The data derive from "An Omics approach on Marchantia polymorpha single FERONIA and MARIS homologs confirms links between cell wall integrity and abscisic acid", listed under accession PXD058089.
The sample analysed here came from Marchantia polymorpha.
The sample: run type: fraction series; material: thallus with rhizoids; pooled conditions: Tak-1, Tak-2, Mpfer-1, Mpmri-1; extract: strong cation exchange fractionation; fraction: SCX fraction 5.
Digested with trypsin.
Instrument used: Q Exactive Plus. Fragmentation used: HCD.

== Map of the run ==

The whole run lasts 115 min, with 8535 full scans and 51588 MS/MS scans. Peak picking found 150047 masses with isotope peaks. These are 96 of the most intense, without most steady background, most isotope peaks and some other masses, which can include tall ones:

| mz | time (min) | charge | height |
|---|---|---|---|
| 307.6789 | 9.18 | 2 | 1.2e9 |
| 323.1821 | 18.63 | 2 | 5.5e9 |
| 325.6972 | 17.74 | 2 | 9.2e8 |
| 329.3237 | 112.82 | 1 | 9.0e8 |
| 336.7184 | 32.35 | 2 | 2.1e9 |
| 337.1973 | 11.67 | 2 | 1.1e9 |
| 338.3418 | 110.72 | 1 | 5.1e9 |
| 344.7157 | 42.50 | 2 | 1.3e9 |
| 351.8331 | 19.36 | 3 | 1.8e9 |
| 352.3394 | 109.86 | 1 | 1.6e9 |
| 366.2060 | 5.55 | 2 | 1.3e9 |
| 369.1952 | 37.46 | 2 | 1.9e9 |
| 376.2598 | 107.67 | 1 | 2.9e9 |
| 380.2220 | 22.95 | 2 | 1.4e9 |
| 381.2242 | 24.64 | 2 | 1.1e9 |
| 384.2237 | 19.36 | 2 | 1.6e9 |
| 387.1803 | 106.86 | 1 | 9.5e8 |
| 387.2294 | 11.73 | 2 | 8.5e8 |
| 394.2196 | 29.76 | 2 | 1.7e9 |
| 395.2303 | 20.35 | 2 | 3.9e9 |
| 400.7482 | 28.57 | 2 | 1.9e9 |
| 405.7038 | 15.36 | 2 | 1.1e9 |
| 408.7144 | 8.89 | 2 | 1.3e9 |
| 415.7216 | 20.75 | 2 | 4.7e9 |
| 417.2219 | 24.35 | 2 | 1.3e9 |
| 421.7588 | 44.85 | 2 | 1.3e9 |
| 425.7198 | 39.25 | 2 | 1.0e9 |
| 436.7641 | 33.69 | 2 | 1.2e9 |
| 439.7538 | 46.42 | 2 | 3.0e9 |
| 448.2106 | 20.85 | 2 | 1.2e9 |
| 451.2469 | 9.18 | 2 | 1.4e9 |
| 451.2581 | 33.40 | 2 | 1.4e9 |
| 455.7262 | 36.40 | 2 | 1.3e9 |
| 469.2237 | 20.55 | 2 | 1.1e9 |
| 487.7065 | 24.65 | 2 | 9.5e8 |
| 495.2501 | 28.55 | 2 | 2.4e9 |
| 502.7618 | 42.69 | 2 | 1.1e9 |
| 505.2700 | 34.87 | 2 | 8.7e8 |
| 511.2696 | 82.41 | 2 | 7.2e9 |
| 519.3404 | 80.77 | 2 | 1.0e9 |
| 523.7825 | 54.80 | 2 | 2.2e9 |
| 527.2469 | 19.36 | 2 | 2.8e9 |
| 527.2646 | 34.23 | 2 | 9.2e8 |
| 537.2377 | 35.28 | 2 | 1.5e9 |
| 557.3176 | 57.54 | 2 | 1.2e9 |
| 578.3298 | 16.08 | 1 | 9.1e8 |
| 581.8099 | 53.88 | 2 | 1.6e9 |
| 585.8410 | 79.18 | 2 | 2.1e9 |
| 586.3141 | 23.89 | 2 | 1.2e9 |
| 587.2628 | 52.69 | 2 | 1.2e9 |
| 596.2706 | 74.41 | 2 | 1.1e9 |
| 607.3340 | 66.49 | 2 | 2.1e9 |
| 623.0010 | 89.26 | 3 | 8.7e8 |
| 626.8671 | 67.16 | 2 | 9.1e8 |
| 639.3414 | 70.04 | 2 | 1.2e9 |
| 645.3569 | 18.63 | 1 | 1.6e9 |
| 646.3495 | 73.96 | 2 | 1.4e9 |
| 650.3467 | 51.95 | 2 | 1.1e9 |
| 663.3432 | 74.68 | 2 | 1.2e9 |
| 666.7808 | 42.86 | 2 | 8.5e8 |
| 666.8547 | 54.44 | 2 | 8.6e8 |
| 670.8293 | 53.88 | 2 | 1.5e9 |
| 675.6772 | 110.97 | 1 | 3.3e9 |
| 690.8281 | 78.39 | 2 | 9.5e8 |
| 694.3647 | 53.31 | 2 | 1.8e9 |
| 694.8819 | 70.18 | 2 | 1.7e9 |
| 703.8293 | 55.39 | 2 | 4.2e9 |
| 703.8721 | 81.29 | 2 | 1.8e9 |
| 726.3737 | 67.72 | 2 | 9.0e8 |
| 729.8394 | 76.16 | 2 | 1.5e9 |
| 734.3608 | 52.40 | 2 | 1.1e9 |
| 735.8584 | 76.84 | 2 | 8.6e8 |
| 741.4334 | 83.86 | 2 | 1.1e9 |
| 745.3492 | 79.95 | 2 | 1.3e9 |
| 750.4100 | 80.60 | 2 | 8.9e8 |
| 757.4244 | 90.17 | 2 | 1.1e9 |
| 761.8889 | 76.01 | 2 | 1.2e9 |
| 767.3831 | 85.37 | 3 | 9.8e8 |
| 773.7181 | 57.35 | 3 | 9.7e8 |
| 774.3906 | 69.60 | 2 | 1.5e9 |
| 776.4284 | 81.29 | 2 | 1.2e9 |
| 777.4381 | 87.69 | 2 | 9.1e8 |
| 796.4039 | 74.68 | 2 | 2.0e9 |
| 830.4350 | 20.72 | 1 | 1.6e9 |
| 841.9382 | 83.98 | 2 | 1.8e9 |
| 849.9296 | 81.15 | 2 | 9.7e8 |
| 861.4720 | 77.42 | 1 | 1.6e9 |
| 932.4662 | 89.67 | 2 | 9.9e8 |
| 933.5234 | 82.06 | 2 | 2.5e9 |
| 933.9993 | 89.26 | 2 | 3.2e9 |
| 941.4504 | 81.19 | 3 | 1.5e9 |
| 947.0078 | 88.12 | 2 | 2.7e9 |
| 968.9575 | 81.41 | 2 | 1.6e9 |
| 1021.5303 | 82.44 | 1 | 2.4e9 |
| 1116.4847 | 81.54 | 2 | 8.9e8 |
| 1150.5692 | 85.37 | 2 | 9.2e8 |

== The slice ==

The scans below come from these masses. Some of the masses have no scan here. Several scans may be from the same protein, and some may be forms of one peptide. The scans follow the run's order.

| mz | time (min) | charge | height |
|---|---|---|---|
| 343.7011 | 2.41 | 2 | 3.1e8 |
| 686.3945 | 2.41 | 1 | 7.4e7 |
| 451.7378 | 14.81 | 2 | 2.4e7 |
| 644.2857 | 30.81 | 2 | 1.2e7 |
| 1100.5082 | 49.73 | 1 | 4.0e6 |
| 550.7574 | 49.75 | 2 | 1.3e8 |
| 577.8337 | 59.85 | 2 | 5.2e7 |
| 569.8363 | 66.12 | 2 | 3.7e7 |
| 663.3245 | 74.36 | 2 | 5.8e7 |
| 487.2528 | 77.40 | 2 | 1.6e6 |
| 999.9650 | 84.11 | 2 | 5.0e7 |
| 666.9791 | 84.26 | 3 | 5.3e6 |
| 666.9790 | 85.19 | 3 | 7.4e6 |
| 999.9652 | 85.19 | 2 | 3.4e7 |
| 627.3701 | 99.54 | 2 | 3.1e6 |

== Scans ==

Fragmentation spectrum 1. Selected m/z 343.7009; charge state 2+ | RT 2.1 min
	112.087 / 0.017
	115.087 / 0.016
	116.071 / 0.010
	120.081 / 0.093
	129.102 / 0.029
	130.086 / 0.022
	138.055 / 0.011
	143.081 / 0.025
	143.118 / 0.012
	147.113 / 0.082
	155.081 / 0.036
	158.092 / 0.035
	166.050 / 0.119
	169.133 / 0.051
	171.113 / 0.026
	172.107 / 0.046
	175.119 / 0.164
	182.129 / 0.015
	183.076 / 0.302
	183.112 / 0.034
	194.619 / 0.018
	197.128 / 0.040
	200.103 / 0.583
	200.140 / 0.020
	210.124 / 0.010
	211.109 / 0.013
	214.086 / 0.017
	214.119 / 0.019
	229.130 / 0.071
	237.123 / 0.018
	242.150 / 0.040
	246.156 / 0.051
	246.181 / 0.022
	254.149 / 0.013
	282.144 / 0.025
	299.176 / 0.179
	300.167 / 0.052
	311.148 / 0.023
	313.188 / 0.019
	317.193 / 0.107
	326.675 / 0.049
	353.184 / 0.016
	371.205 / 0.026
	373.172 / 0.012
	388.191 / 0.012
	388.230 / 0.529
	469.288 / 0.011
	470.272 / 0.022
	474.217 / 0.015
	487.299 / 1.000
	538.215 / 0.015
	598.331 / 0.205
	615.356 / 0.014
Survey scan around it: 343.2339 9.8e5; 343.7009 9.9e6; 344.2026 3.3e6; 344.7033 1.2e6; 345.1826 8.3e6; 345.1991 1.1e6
First choice: AQVAAAR
Confidence in the match: high
Next best: none close
From: Aminotransferase class I/classII large domain-containing protein (AXG93_4689s1670, A0A176WKI5)
Marked peaks: 175.119 [y1]; 246.156 [y2]; 317.193 [y3]; 388.230 [y4]; 194.619 [y4 2+]; 487.299 [y5]; 615.356 [y6]; 200.103 [b2]; 158.092 [y1-NH3]; 229.130 [y2-NH3]; 300.167 [y3-NH3]; 371.205 [y4-NH3]; 470.272 [y5-NH3]; 598.331 [y6-NH3]; 183.076 [b2-NH3]; 282.144 [b3-NH3]; 353.184 [b4-NH3]; 172.107 [a2]; 115.087 [int(AA-CO)]; 143.081 [int(AA)]; 143.118 [int(VA-CO)]; 171.113 [int(VA)]; 214.119 [int(AAA)]; 242.150 [int(VAA)]; 313.188 [int(VAAA)]; 112.087 [immonium R-NH3]

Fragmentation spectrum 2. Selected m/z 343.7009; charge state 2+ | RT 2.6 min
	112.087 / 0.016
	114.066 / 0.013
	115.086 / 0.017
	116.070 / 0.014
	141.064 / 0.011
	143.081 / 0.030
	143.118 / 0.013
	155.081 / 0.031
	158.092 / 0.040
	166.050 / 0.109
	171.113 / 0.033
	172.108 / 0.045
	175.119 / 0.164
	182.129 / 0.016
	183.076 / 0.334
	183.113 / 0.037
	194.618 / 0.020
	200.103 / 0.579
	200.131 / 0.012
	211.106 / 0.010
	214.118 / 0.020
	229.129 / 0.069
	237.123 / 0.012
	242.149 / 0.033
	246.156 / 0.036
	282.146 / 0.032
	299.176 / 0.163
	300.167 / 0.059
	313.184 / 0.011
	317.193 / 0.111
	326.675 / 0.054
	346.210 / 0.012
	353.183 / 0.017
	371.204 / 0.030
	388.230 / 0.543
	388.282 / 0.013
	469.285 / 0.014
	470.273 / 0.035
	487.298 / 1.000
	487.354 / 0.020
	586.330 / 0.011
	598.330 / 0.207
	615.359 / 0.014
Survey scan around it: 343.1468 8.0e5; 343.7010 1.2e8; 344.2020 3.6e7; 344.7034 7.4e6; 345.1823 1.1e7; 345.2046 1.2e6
Same precursor as scan 1. Recurring here: that scan's b2, y1, y2, y3, y4, y4 2+, y5 and y6.
First choice: AQVAAAR
Confidence in the match: high
Next best: none close
From: Aminotransferase class I/classII large domain-containing protein (AXG93_4689s1670, A0A176WKI5)
Marked peaks: 175.119 [y1]; 246.156 [y2]; 317.193 [y3]; 388.230 [y4]; 194.618 [y4 2+]; 487.298 [y5]; 615.359 [y6]; 200.103 [b2]; 158.092 [y1-NH3]; 229.129 [y2-NH3]; 300.167 [y3-NH3]; 371.204 [y4-NH3]; 470.273 [y5-NH3]; 598.330 [y6-NH3]; 183.076 [b2-NH3]; 282.146 [b3-NH3]; 353.183 [b4-NH3]; 172.108 [a2]; 115.086 [int(AA-CO)]; 143.081 [int(AA)]; 143.118 [int(VA-CO)]; 171.113 [int(VA)]; 214.118 [int(AAA)]; 242.149 [int(VAA)]; 313.184 [int(VAAA)]; 112.087 [immonium R-NH3]

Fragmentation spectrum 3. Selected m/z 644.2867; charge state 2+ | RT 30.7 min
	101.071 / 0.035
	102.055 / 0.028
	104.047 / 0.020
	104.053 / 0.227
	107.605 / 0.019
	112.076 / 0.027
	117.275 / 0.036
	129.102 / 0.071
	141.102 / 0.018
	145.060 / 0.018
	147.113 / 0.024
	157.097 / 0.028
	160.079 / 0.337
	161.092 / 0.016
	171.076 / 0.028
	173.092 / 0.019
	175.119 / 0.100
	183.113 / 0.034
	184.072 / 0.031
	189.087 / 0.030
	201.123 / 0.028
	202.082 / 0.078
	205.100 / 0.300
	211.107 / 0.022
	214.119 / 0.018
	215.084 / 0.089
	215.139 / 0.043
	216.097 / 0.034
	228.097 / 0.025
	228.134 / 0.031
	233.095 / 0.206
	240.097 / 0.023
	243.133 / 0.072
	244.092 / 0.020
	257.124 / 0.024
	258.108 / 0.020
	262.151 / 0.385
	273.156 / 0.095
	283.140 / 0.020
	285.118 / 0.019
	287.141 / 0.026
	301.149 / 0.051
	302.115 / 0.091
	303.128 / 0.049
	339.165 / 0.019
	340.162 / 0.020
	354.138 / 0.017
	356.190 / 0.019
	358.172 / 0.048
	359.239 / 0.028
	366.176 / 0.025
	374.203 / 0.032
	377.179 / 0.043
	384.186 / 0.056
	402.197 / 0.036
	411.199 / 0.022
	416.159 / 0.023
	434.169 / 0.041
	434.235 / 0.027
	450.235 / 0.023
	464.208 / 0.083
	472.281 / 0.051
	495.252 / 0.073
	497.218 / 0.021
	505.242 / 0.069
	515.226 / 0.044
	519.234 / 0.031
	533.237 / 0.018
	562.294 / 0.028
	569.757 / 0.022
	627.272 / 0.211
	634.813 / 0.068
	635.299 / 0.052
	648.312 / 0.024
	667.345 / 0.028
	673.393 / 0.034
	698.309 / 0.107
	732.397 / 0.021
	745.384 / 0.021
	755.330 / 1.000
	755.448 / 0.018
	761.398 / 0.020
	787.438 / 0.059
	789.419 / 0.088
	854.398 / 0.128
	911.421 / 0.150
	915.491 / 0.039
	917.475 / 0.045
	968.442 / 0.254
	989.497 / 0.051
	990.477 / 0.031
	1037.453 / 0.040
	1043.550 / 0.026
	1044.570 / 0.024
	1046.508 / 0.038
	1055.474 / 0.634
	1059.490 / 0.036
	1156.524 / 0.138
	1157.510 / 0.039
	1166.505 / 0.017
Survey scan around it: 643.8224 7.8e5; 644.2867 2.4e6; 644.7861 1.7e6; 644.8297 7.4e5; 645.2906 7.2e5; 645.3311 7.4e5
First choice: MTSGGVGAYSDSR
Confidence in the match: high
Next best: none close
From: Aminotransferase class I/classII large domain-containing protein (AXG93_4689s1670, A0A176WKI5)
Marked peaks: 175.119 [y1]; 262.151 [y2]; 377.179 [y3]; 464.208 [y4]; 627.272 [y5]; 698.309 [y6]; 755.330 [y7]; 854.398 [y8]; 911.421 [y9]; 968.442 [y10]; 1055.474 [y11]; 1156.524 [y12]; 233.095 [b2]; 434.169 [b5]; 533.237 [b6]; 519.234 [y11-H2O 2+]; 569.757 [y12-H2O 2+]; 215.084 [b2-H2O]; 302.115 [b3-H2O]; 416.159 [b5-H2O]; 515.226 [b6-H2O]; 205.100 [a2]; 505.242 [a6]; 129.102 [int(GV-CO)]; 145.060 [int(SG)]; 157.097 [int(GV)]; 161.092 [int(TS-CO)]; 171.076 [int(TS-H2O)]; 184.072 [int(SGG-H2O)]; 189.087 [int(TS)]; 202.082 [int(SGG)]; 214.119 [int(GGV)]; 228.134 [int(VGA)]; 301.149 [int(SGGV)]; 303.128 [int(TSGG)]; 104.053 [immonium M]

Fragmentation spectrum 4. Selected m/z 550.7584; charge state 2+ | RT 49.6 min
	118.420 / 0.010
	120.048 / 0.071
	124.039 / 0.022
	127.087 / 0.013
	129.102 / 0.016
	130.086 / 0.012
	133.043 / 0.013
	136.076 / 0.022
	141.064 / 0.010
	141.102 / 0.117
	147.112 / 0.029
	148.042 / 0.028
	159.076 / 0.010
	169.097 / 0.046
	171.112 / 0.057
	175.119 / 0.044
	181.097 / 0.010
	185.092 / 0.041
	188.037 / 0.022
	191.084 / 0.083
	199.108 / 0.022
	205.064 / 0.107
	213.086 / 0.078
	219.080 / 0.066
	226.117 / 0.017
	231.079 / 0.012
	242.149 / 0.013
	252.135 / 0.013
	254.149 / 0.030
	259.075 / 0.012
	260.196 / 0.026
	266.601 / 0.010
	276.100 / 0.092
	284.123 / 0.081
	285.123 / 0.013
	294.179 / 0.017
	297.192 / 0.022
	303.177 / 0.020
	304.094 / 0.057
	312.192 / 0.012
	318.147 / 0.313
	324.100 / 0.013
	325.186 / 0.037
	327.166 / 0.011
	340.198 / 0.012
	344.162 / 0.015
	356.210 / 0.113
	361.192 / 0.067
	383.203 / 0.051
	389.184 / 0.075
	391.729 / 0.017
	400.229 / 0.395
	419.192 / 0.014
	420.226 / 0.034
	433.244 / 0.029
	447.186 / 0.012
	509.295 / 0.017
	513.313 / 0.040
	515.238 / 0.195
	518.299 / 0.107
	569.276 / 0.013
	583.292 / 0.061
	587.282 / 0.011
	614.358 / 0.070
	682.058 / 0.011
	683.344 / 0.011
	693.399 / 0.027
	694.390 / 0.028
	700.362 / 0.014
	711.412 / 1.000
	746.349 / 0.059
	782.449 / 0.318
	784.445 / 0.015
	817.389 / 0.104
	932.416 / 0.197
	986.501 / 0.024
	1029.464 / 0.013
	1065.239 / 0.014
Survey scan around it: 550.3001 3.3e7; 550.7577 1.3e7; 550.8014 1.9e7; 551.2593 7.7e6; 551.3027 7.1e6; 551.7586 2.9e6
First choice: APDAYYC(cam)LK
Confidence in the match: high
Next best: none close
From: Aminotransferase class I/classII large domain-containing protein (AXG93_4689s1670, A0A176WKI5)
Marked peaks: 147.112 [y1]; 260.196 [y2]; 420.226 [y3]; 583.292 [y4]; 746.349 [y5]; 817.389 [y6]; 932.416 [y7]; 1029.464 [y8]; 515.238 [y8 2+]; 169.097 [b2]; 284.123 [b3]; 129.102 [y1-H2O]; 130.086 [y1-NH3]; 141.102 [a2]; 447.186 [int(PDAY)]; 133.043 [immonium C(cam)]; 136.076 [immonium Y]

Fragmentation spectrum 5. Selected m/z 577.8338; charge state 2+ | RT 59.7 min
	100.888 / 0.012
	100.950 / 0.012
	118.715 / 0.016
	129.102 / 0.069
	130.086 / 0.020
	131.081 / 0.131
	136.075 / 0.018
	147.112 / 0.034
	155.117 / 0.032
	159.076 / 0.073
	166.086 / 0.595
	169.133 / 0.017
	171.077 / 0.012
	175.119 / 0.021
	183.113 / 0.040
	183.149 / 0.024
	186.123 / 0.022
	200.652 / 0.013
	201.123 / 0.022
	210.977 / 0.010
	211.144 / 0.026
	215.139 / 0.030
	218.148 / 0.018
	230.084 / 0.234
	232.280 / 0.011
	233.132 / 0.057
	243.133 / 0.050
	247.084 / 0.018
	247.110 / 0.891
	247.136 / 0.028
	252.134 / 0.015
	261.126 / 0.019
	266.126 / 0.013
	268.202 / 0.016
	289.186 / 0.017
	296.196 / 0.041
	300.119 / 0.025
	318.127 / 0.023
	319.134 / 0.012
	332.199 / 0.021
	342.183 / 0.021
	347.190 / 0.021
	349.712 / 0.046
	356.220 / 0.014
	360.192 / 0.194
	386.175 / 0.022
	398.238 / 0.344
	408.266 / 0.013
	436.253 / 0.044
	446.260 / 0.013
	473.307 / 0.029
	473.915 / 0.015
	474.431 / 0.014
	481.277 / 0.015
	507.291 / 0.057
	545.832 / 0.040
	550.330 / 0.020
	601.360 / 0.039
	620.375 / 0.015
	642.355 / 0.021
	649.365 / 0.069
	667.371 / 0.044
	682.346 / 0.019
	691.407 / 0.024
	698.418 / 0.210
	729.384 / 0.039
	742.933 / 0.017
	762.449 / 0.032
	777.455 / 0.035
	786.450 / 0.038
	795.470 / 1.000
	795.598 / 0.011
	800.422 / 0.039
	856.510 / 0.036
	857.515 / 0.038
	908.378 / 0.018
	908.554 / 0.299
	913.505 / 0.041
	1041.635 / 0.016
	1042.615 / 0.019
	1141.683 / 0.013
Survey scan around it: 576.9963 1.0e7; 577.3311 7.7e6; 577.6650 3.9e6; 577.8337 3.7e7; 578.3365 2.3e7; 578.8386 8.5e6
First choice: VM(ox)LPPGAIAAAK
Confidence in the match: high
Next best: none close
From: Aminotransferase class I/classII large domain-containing protein (AXG93_4689s1670, A0A176WKI5)
Marked peaks: 147.112 [y1]; 218.148 [y2]; 289.186 [y3]; 473.307 [y5]; 601.360 [y7]; 698.418 [y8]; 349.712 [y8 2+]; 795.470 [y9]; 398.238 [y9 2+]; 908.554 [y10]; 247.110 [b2]; 360.192 [b3]; 129.102 [y1-H2O]; 130.086 [y1-NH3]; 201.123 [y2-NH3]; 183.113 [b2-CH4SO]; 296.196 [b3-CH4SO]; 342.183 [b3-H2O]; 332.199 [a3]; 545.832 [p-CH4SO 2+]; 183.149 [int(LP-CO)]; 211.144 [int(LP)]; 233.132 [int(M(ox)L-CO)]; 252.134 [int(PPG)]; 261.126 [int(M(ox)L)]; 436.253 [int(PPGAI)]; 481.277 [int(PGAIAA)]; 507.291 [int(PPGAIA)]

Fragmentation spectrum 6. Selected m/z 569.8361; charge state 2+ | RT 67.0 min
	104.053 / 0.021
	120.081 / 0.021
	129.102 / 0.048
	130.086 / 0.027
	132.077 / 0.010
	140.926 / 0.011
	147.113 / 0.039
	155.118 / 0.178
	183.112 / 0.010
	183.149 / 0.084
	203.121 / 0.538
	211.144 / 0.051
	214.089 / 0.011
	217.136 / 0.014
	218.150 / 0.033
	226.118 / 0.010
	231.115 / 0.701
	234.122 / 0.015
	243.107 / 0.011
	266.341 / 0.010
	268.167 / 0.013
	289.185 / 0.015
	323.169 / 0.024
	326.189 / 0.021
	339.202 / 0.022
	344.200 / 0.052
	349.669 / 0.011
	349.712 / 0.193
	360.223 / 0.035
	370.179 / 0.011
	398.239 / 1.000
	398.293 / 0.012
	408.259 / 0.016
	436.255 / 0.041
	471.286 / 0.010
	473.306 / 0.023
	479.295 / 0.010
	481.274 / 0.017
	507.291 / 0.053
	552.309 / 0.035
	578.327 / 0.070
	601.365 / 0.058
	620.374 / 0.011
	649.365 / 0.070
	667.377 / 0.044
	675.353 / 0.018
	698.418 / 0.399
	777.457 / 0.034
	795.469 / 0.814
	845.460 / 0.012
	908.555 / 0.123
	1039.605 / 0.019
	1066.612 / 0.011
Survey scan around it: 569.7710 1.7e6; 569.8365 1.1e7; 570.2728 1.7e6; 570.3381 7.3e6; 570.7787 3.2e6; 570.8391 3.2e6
Against scan 5, this peptide measures about 16.00 Da lighter. Recurring here: scan 5's y3, y5, y7, y8, y8 2+, y9, y9 2+ and y10. Shifted by that mass: scan 5's b2 to 231.115, b3 to 344.200.
First choice: VMLPPGAIAAAK
Confidence in the match: high
Next best: none close
From: Aminotransferase class I/classII large domain-containing protein (AXG93_4689s1670, A0A176WKI5)
Marked peaks: 147.113 [y1]; 218.150 [y2]; 289.185 [y3]; 360.223 [y4]; 473.306 [y5]; 601.365 [y7]; 698.418 [y8]; 349.712 [y8 2+]; 795.469 [y9]; 398.239 [y9 2+]; 908.555 [y10]; 231.115 [b2]; 344.200 [b3]; 129.102 [y1-H2O]; 130.086 [y1-NH3]; 326.189 [b3-H2O]; 203.121 [a2]; 183.149 [int(LP-CO)]; 211.144 [int(LP)]; 226.118 [int(PGA)]; 323.169 [int(PPGA)]; 339.202 [int(PGAI)]; 436.255 [int(PPGAI)]; 481.274 [int(PGAIAA)]; 507.291 [int(PPGAIA)]; 104.053 [immonium M]

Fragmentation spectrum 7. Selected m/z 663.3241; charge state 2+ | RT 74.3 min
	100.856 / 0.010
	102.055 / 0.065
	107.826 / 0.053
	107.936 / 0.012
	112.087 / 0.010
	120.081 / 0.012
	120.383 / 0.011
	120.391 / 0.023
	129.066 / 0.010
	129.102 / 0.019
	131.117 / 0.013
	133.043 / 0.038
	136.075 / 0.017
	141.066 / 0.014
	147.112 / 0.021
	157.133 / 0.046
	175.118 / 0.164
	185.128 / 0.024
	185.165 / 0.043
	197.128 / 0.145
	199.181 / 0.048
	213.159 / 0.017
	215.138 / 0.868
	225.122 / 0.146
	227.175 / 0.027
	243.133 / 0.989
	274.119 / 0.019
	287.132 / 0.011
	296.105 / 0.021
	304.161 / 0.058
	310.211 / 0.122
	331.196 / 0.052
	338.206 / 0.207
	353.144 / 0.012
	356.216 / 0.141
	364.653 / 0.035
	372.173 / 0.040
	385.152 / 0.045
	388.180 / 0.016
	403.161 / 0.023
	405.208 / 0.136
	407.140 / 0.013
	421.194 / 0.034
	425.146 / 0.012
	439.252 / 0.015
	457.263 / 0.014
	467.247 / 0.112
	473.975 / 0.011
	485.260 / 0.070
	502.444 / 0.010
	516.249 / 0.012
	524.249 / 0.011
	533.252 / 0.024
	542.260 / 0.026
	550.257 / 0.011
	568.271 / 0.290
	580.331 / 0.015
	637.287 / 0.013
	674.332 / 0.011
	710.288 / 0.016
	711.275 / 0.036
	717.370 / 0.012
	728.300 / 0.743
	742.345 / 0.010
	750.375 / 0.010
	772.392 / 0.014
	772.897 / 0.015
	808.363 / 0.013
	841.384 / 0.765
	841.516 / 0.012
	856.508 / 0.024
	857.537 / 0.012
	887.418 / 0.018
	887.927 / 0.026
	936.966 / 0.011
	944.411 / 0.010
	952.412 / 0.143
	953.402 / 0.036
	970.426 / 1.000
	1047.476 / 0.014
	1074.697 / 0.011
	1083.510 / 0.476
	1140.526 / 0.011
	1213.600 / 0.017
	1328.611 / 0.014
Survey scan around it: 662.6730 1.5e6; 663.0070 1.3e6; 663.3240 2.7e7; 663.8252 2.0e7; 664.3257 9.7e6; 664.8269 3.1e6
First choice: ELIELC(cam)YTER
Confidence in the match: high
Next best: none close
From: Aminotransferase class I/classII large domain-containing protein (AXG93_4689s1670, A0A176WKI5)
Marked peaks: 175.118 [y1]; 304.161 [y2]; 405.208 [y3]; 568.271 [y4]; 728.300 [y5]; 364.653 [y5 2+]; 841.384 [y6]; 421.194 [y6 2+]; 970.426 [y7]; 1083.510 [y8]; 542.260 [y8 2+]; 243.133 [b2]; 356.216 [b3]; 485.260 [b4]; 287.132 [y2-NH3]; 388.180 [y3-NH3]; 550.257 [y4-H2O]; 710.288 [y5-H2O]; 711.275 [y5-NH3]; 952.412 [y7-H2O]; 953.402 [y7-NH3]; 533.252 [y8-H2O 2+]; 225.122 [b2-H2O]; 338.206 [b3-H2O]; 467.247 [b4-H2O]; 580.331 [b5-H2O]; 102.055 [a1]; 215.138 [a2]; 457.263 [a4]; 199.181 [int(LI-CO)]; 227.175 [int(LI)]; 274.119 [int(LC(cam))]; 385.152 [int(ELC(cam)-H2O)]; 403.161 [int(ELC(cam))]; 407.140 [int(C(cam)YT-H2O)]; 425.146 [int(C(cam)YT)]; 516.249 [int(IELC(cam))]; 112.087 [immonium R-NH3]; 133.043 [immonium C(cam)]; 136.075 [immonium Y]

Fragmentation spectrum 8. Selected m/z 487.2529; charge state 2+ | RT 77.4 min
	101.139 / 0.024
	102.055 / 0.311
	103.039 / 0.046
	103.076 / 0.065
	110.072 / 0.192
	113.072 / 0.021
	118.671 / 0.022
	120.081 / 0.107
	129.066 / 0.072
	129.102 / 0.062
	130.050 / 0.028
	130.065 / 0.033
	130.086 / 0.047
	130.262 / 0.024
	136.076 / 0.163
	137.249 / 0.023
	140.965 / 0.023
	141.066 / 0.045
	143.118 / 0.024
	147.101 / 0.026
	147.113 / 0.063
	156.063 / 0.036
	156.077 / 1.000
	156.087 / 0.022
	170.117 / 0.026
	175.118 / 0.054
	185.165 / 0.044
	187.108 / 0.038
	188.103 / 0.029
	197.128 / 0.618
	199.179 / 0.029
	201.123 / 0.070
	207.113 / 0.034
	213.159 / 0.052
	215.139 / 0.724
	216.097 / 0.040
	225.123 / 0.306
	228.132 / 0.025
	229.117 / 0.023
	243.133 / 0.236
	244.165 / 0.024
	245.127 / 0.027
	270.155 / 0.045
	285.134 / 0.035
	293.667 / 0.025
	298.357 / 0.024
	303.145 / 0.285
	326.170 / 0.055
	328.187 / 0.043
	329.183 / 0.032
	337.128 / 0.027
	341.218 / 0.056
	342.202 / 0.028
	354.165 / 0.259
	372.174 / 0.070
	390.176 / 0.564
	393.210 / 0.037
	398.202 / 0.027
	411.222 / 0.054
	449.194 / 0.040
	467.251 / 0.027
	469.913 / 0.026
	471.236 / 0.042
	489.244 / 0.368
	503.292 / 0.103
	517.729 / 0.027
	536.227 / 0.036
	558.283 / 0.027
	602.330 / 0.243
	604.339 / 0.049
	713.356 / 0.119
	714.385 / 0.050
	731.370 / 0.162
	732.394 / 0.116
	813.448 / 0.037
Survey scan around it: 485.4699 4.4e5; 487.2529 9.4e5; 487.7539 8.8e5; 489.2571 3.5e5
First choice: ELELVSFH
Confidence in the match: high
Next best: none close
From: Aminotransferase class I/classII large domain-containing protein (AXG93_4689s1670, A0A176WKI5)
Marked peaks: 156.077 [y1]; 303.145 [y2]; 390.176 [y3]; 489.244 [y4]; 245.127 [y4 2+]; 602.330 [y5]; 731.370 [y6]; 243.133 [b2]; 372.174 [b3]; 285.134 [y2-H2O]; 471.236 [y4-H2O]; 713.356 [y6-H2O]; 225.123 [b2-H2O]; 354.165 [b3-H2O]; 467.251 [b4-H2O]; 102.055 [a1]; 215.139 [a2]; 185.165 [int(LV-CO)]; 187.108 [int(VS)]; 213.159 [int(LV)]; 342.202 [int(ELV)]; 110.072 [immonium H]; 120.081 [immonium F]

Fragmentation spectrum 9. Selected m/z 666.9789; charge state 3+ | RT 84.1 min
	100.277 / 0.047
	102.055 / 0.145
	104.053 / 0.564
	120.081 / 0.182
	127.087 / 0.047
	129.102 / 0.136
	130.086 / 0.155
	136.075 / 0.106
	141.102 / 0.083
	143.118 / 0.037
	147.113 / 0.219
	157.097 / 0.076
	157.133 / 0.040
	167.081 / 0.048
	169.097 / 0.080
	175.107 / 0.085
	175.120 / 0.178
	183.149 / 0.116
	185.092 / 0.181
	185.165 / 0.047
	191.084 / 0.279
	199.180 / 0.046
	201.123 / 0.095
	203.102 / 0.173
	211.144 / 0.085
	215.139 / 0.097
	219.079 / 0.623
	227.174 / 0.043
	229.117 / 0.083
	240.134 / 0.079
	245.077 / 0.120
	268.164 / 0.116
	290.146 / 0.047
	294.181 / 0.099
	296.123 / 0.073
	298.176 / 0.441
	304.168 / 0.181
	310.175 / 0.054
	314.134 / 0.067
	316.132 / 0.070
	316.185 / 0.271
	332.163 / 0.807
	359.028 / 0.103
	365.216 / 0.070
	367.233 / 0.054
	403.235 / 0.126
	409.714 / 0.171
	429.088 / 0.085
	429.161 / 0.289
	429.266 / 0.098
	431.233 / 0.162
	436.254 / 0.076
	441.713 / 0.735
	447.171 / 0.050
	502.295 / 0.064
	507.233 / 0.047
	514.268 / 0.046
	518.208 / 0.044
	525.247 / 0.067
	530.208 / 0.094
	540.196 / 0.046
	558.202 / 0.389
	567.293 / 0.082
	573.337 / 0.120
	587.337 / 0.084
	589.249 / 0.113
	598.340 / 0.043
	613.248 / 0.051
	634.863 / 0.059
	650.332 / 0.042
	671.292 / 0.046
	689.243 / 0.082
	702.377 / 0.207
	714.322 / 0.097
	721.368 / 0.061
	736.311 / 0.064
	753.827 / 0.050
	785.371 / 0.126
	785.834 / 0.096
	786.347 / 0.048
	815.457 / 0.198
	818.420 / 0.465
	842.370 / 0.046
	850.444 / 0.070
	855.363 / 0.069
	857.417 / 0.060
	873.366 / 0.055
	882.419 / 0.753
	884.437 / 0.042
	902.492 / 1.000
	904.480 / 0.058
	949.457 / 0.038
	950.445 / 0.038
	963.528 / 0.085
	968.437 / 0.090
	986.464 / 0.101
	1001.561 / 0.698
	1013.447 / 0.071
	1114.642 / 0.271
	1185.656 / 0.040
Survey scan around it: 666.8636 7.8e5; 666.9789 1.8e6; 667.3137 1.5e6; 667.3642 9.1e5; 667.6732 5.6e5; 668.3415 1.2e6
First choice: TTILPSEDEMPAM(ox)MAAFK
Confidence in the match: fairly high
Next best: TTILPSEDEMPAMM(ox)AAFK [very low]
From: Aminotransferase class I/classII large domain-containing protein (AXG93_4689s1670, A0A176WKI5)
Marked peaks, taking the likeliest candidate: 147.113 [y1]; 294.181 [y2]; 365.216 [y3]; 436.254 [y4]; 567.293 [y5]; 714.322 [y6]; 785.371 [y7]; 882.419 [y8]; 441.713 [y8 2+]; 1013.447 [y9]; 507.233 [y9 2+]; 785.834 [y14 2+]; 842.370 [y15 2+]; 203.102 [b2]; 316.185 [b3]; 429.266 [b4]; 857.417 [b8]; 986.464 [b9]; 129.102 [y1-H2O]; 130.086 [y1-NH3]; 650.332 [y6-CH4SO]; 721.368 [y7-CH4SO]; 818.420 [y8-CH4SO]; 409.714 [y8-CH4SO 2+]; 949.457 [y9-CH4SO]; 753.827 [y14-CH4SO 2+]; 185.092 [b2-H2O]; 298.176 [b3-H2O]; 175.107 [a2]; 296.123 [int(PSE-H2O)]; 314.134 [int(PSE)]; 316.132 [int(PAM(ox))]; 429.161 [int(PSED)]; 447.171 [int(MPAM(ox))]; 518.208 [int(PAM(ox)MA)]; 558.202 [int(PSEDE)]; 589.249 [int(PAM(ox)MAA)]; 689.243 [int(PSEDEM)]; 102.055 [immonium E]; 104.053 [immonium M]; 120.081 [immonium F]

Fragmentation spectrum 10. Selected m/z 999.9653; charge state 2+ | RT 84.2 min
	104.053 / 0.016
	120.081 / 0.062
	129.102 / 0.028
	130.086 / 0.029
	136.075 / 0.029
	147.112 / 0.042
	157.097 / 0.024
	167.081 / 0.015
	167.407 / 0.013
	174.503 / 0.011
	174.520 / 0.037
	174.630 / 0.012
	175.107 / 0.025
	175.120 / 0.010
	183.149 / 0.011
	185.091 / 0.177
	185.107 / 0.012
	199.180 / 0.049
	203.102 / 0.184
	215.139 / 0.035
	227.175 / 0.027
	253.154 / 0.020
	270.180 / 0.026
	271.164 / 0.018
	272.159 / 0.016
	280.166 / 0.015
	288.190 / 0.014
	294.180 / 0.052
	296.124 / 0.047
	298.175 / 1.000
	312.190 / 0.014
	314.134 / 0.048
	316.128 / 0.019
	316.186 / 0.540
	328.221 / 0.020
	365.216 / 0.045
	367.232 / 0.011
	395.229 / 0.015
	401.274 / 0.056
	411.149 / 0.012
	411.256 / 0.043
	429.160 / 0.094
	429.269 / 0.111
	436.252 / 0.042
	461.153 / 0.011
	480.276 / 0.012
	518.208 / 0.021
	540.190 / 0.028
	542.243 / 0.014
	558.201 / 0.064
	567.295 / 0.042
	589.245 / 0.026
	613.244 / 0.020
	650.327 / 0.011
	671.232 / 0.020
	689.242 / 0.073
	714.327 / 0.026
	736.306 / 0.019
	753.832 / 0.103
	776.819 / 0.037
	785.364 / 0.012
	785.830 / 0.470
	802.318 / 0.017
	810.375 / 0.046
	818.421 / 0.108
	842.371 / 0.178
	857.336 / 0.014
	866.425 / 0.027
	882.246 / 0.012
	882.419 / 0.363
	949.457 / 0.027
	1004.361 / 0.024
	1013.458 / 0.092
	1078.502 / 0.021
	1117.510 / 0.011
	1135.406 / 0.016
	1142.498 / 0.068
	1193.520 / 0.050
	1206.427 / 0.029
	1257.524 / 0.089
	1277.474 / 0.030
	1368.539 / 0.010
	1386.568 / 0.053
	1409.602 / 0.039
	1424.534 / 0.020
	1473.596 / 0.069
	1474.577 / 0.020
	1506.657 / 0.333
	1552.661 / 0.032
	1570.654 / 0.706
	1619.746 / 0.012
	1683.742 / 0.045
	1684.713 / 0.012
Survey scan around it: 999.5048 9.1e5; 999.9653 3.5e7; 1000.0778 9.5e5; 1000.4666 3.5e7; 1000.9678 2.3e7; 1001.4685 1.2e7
Same neutral mass as scan 9, at another charge and at about the same time. Recurring here: scan 9's y4, y5, y6, y7, y8, y9, y14 2+ and y15 2+.
First choice: TTILPSEDEMPAM(ox)MAAFK
Confidence in the match: fairly high
Next best: none close
From: Aminotransferase class I/classII large domain-containing protein (AXG93_4689s1670, A0A176WKI5)
Marked peaks: 147.112 [y1]; 294.180 [y2]; 365.216 [y3]; 436.252 [y4]; 567.295 [y5]; 714.327 [y6]; 785.364 [y7]; 882.419 [y8]; 1013.458 [y9]; 1142.498 [y10]; 1257.524 [y11]; 1386.568 [y12]; 1473.596 [y13]; 1570.654 [y14]; 785.830 [y14 2+]; 1683.742 [y15]; 842.371 [y15 2+]; 203.102 [b2]; 316.186 [b3]; 429.269 [b4]; 1117.510 [b10]; 129.102 [y1-H2O]; 130.086 [y1-NH3]; 650.327 [y6-CH4SO]; 818.421 [y8-CH4SO]; 949.457 [y9-CH4SO]; 1078.502 [y10-CH4SO]; 1409.602 [y13-CH4SO]; 1506.657 [y14-CH4SO]; 753.832 [y14-CH4SO 2+]; 776.819 [y14-H2O 2+]; 1619.746 [y15-CH4SO]; 810.375 [y15-CH4SO 2+]; 185.091 [b2-H2O]; 298.175 [b3-H2O]; 411.256 [b4-H2O]; 175.107 [a2]; 288.190 [a3]; 401.274 [a4]; 199.180 [int(IL-CO)]; 215.139 [int(TI)]; 227.175 [int(IL)]; 296.124 [int(PSE-H2O)]; 314.134 [int(PSE)]; 328.221 [int(TIL)]; 429.160 [int(PSED)]; 461.153 [int(SEDE)]; 518.208 [int(PAM(ox)MA)]; 558.201 [int(PSEDE)]; 589.245 [int(PAM(ox)MAA)]; 689.242 [int(PSEDEM)]; 104.053 [immonium M]; 120.081 [immonium F]

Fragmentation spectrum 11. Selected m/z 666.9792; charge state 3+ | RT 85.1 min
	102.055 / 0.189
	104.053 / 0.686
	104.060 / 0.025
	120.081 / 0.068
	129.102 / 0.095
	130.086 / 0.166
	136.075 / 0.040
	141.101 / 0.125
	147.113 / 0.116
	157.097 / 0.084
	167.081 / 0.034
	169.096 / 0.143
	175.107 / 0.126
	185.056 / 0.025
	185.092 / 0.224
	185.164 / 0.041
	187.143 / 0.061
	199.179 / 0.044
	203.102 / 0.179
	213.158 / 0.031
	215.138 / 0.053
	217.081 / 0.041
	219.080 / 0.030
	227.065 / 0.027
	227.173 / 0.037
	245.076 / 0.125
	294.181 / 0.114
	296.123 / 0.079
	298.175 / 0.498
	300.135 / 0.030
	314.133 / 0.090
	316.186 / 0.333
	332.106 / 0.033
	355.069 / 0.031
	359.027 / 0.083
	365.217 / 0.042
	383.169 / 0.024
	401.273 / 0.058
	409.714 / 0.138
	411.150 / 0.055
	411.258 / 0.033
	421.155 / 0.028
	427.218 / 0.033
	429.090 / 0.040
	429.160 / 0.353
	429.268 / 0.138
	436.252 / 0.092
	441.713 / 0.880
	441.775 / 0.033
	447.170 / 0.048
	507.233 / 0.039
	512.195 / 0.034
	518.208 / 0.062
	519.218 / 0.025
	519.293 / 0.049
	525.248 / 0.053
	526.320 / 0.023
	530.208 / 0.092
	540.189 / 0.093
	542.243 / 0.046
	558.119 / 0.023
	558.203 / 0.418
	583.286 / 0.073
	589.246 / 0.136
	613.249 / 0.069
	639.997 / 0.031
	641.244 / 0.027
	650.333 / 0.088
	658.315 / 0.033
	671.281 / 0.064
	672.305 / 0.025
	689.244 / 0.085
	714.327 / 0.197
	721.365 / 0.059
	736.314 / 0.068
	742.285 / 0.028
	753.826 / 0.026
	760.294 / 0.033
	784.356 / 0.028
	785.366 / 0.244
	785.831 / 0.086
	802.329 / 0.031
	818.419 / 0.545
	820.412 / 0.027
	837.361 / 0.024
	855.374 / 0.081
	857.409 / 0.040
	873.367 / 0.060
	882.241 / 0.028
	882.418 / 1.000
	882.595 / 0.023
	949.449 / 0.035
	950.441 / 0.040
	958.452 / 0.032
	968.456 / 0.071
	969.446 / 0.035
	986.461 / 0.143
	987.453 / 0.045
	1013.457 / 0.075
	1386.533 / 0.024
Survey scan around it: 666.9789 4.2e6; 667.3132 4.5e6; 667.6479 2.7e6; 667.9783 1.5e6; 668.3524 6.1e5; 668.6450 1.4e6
Same neutral mass as scan 10, in a different charge state. A modification may sit on another residue here, which would move the fragments between the two sites. The peaks in common include that scan's y2, y3, y4, y6, y7, y8, y9 and y14 2+.
First choice: TTILPSEDEMPAMM(ox)AAFK
Confidence in the match: high
Next best: none close
From: Aminotransferase class I/classII large domain-containing protein (AXG93_4689s1670, A0A176WKI5)
Marked peaks: 147.113 [y1]; 294.181 [y2]; 365.217 [y3]; 436.252 [y4]; 583.286 [y5]; 714.327 [y6]; 785.366 [y7]; 882.418 [y8]; 441.713 [y8 2+]; 1013.457 [y9]; 507.233 [y9 2+]; 785.831 [y14 2+]; 949.449 [y17 2+]; 203.102 [b2]; 316.186 [b3]; 429.268 [b4]; 526.320 [b5]; 986.461 [b9]; 129.102 [y1-H2O]; 130.086 [y1-NH3]; 519.293 [y5-CH4SO]; 650.333 [y6-CH4SO]; 721.365 [y7-CH4SO]; 818.419 [y8-CH4SO]; 409.714 [y8-CH4SO 2+]; 753.826 [y14-CH4SO 2+]; 185.092 [b2-H2O]; 298.175 [b3-H2O]; 411.258 [b4-H2O]; 968.456 [b9-H2O]; 175.107 [a2]; 401.273 [a4]; 141.101 [int(PA-CO)]; 169.096 [int(PA)]; 187.143 [int(TI-CO)]; 199.179 [int(IL-CO)]; 215.138 [int(TI)]; 217.081 [int(SE)]; 219.080 [int(M(ox)A)]; 227.065 [int(ED-H2O)]; 227.173 [int(IL)]; 245.076 [int(ED)]; 296.123 [int(PSE-H2O)]; 300.135 [int(MPA)]; 314.133 [int(PSE)]; 332.106 [int(SED)]; 421.155 [int(AMM(ox)A)]; 427.218 [int(LPSE)]; 429.160 [int(PSED)]; 447.170 [int(PAMM(ox))]; 518.208 [int(PAMM(ox)A)]; 558.203 [int(PSEDE)]; 589.246 [int(PAMM(ox)AA)]; 689.244 [int(PSEDEM)]; 102.055 [immonium E]; 104.053 [immonium M]; 120.081 [immonium F]

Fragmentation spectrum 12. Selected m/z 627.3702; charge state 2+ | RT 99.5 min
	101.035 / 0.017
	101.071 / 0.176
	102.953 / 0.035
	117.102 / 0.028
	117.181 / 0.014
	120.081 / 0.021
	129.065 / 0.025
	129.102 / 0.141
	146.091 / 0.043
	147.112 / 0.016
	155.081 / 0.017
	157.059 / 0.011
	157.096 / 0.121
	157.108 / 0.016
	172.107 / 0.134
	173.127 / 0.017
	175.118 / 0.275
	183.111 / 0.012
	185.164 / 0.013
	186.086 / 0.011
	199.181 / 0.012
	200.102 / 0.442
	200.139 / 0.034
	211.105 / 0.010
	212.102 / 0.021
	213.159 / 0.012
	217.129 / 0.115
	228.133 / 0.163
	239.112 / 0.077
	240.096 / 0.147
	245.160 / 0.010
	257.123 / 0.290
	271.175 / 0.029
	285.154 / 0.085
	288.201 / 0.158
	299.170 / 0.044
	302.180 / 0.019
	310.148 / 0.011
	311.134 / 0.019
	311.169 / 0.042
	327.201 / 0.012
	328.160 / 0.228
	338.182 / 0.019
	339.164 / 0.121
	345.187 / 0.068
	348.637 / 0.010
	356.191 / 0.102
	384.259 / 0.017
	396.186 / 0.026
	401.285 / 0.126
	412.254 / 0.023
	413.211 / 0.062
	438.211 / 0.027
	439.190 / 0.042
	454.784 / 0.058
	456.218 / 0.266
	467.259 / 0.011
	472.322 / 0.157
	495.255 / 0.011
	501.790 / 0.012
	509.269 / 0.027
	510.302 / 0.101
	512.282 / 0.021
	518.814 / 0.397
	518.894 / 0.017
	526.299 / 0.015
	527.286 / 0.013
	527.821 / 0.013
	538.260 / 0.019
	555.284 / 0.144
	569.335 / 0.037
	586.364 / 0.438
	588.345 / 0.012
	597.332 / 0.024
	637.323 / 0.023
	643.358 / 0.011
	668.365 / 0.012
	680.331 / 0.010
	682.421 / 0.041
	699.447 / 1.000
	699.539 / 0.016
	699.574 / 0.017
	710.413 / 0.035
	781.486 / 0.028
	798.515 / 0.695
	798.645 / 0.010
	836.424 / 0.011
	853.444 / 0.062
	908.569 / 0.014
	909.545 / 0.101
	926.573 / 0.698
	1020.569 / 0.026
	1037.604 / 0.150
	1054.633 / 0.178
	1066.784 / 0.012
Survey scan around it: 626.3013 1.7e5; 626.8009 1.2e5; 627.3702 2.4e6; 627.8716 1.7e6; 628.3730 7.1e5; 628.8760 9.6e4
First choice: (carb)-GVQQVLNALIR
Confidence in the match: medium
Next best: none close
From: Aminotransferase class I/classII large domain-containing protein (AXG93_4689s1670, A0A176WKI5), if the peptide is right
Marked peaks: 175.118 [y1]; 288.201 [y2]; 401.285 [y3]; 472.322 [y4]; 586.364 [y5]; 699.447 [y6]; 798.515 [y7]; 926.573 [y8]; 1054.633 [y9]; 527.821 [y9 2+]; 101.035 [b1]; 200.102 [b2]; 328.160 [b3]; 456.218 [b4]; 555.284 [b5]; 668.365 [b6]; 853.444 [b8]; 157.108 [y1-H2O]; 271.175 [y2-NH3]; 384.259 [y3-NH3]; 569.335 [y5-NH3]; 682.421 [y6-NH3]; 781.486 [y7-NH3]; 909.545 [y8-NH3]; 1037.604 [y9-NH3]; 310.148 [b3-H2O]; 311.134 [b3-NH3]; 438.211 [b4-H2O]; 439.190 [b4-NH3]; 538.260 [b5-NH3]; 836.424 [b8-NH3]; 172.107 [a2]; 185.164 [int(VL-CO)]; 186.086 [int(NA)]; 200.139 [int(VQ-CO)]; 213.159 [int(VL)]; 228.133 [int(VQ)]; 257.123 [int(QQ)]; 299.170 [int(LNA)]; 327.201 [int(VLN)]; 356.191 [int(VQQ)]; 412.254 [int(LNAL)]; 101.071 [immonium Q]

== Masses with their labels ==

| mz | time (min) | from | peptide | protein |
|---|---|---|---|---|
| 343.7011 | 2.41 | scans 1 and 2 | AQVAAAR | Aminotransferase class I/classII large domain-containing protein (A0A176WKI5) |
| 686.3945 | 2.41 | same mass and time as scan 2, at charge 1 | AQVAAAR | Aminotransferase class I/classII large domain-containing protein (A0A176WKI5) |
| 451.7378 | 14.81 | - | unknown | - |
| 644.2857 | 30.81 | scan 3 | MTSGGVGAYSDSR | Aminotransferase class I/classII large domain-containing protein (A0A176WKI5) |
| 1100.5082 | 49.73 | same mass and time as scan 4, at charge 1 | APDAYYC(cam)LK | Aminotransferase class I/classII large domain-containing protein (A0A176WKI5) |
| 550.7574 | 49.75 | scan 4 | APDAYYC(cam)LK | Aminotransferase class I/classII large domain-containing protein (A0A176WKI5) |
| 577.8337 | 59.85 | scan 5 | VM(ox)LPPGAIAAAK | Aminotransferase class I/classII large domain-containing protein (A0A176WKI5) |
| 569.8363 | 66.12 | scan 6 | VMLPPGAIAAAK | Aminotransferase class I/classII large domain-containing protein (A0A176WKI5) |
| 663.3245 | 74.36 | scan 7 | ELIELC(cam)YTER | Aminotransferase class I/classII large domain-containing protein (A0A176WKI5) |
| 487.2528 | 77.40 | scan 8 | ELELVSFH | Aminotransferase class I/classII large domain-containing protein (A0A176WKI5) |
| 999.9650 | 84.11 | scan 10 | TTILPSEDEMPAM(ox)MAAFK | Aminotransferase class I/classII large domain-containing protein (A0A176WKI5) |
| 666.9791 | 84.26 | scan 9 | TTILPSEDEMPAM(ox)MAAFK (site uncertain) | Aminotransferase class I/classII large domain-containing protein (A0A176WKI5) |
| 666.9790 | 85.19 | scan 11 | TTILPSEDEMPAMM(ox)AAFK | Aminotransferase class I/classII large domain-containing protein (A0A176WKI5) |
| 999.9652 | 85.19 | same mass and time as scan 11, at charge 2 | TTILPSEDEMPAMM(ox)AAFK | Aminotransferase class I/classII large domain-containing protein (A0A176WKI5) |
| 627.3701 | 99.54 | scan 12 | (carb)-GVQQVLNALIR (uncertain) | Aminotransferase class I/classII large domain-containing protein (A0A176WKI5), if the peptide is right |

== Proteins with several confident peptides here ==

- Scans 1, 2, 3, 4, 5, 6, 7, 8, 9, 10 and 11: 7 peptides of Aminotransferase class I/classII large domain-containing protein (AXG93_4689s1670, A0A176WKI5). These scans cover residues 96-108, 200-206, 235-244, 281-288, 396-407, 412-420 and 446-463 of its 481 residues. Scan 12 may belong here too.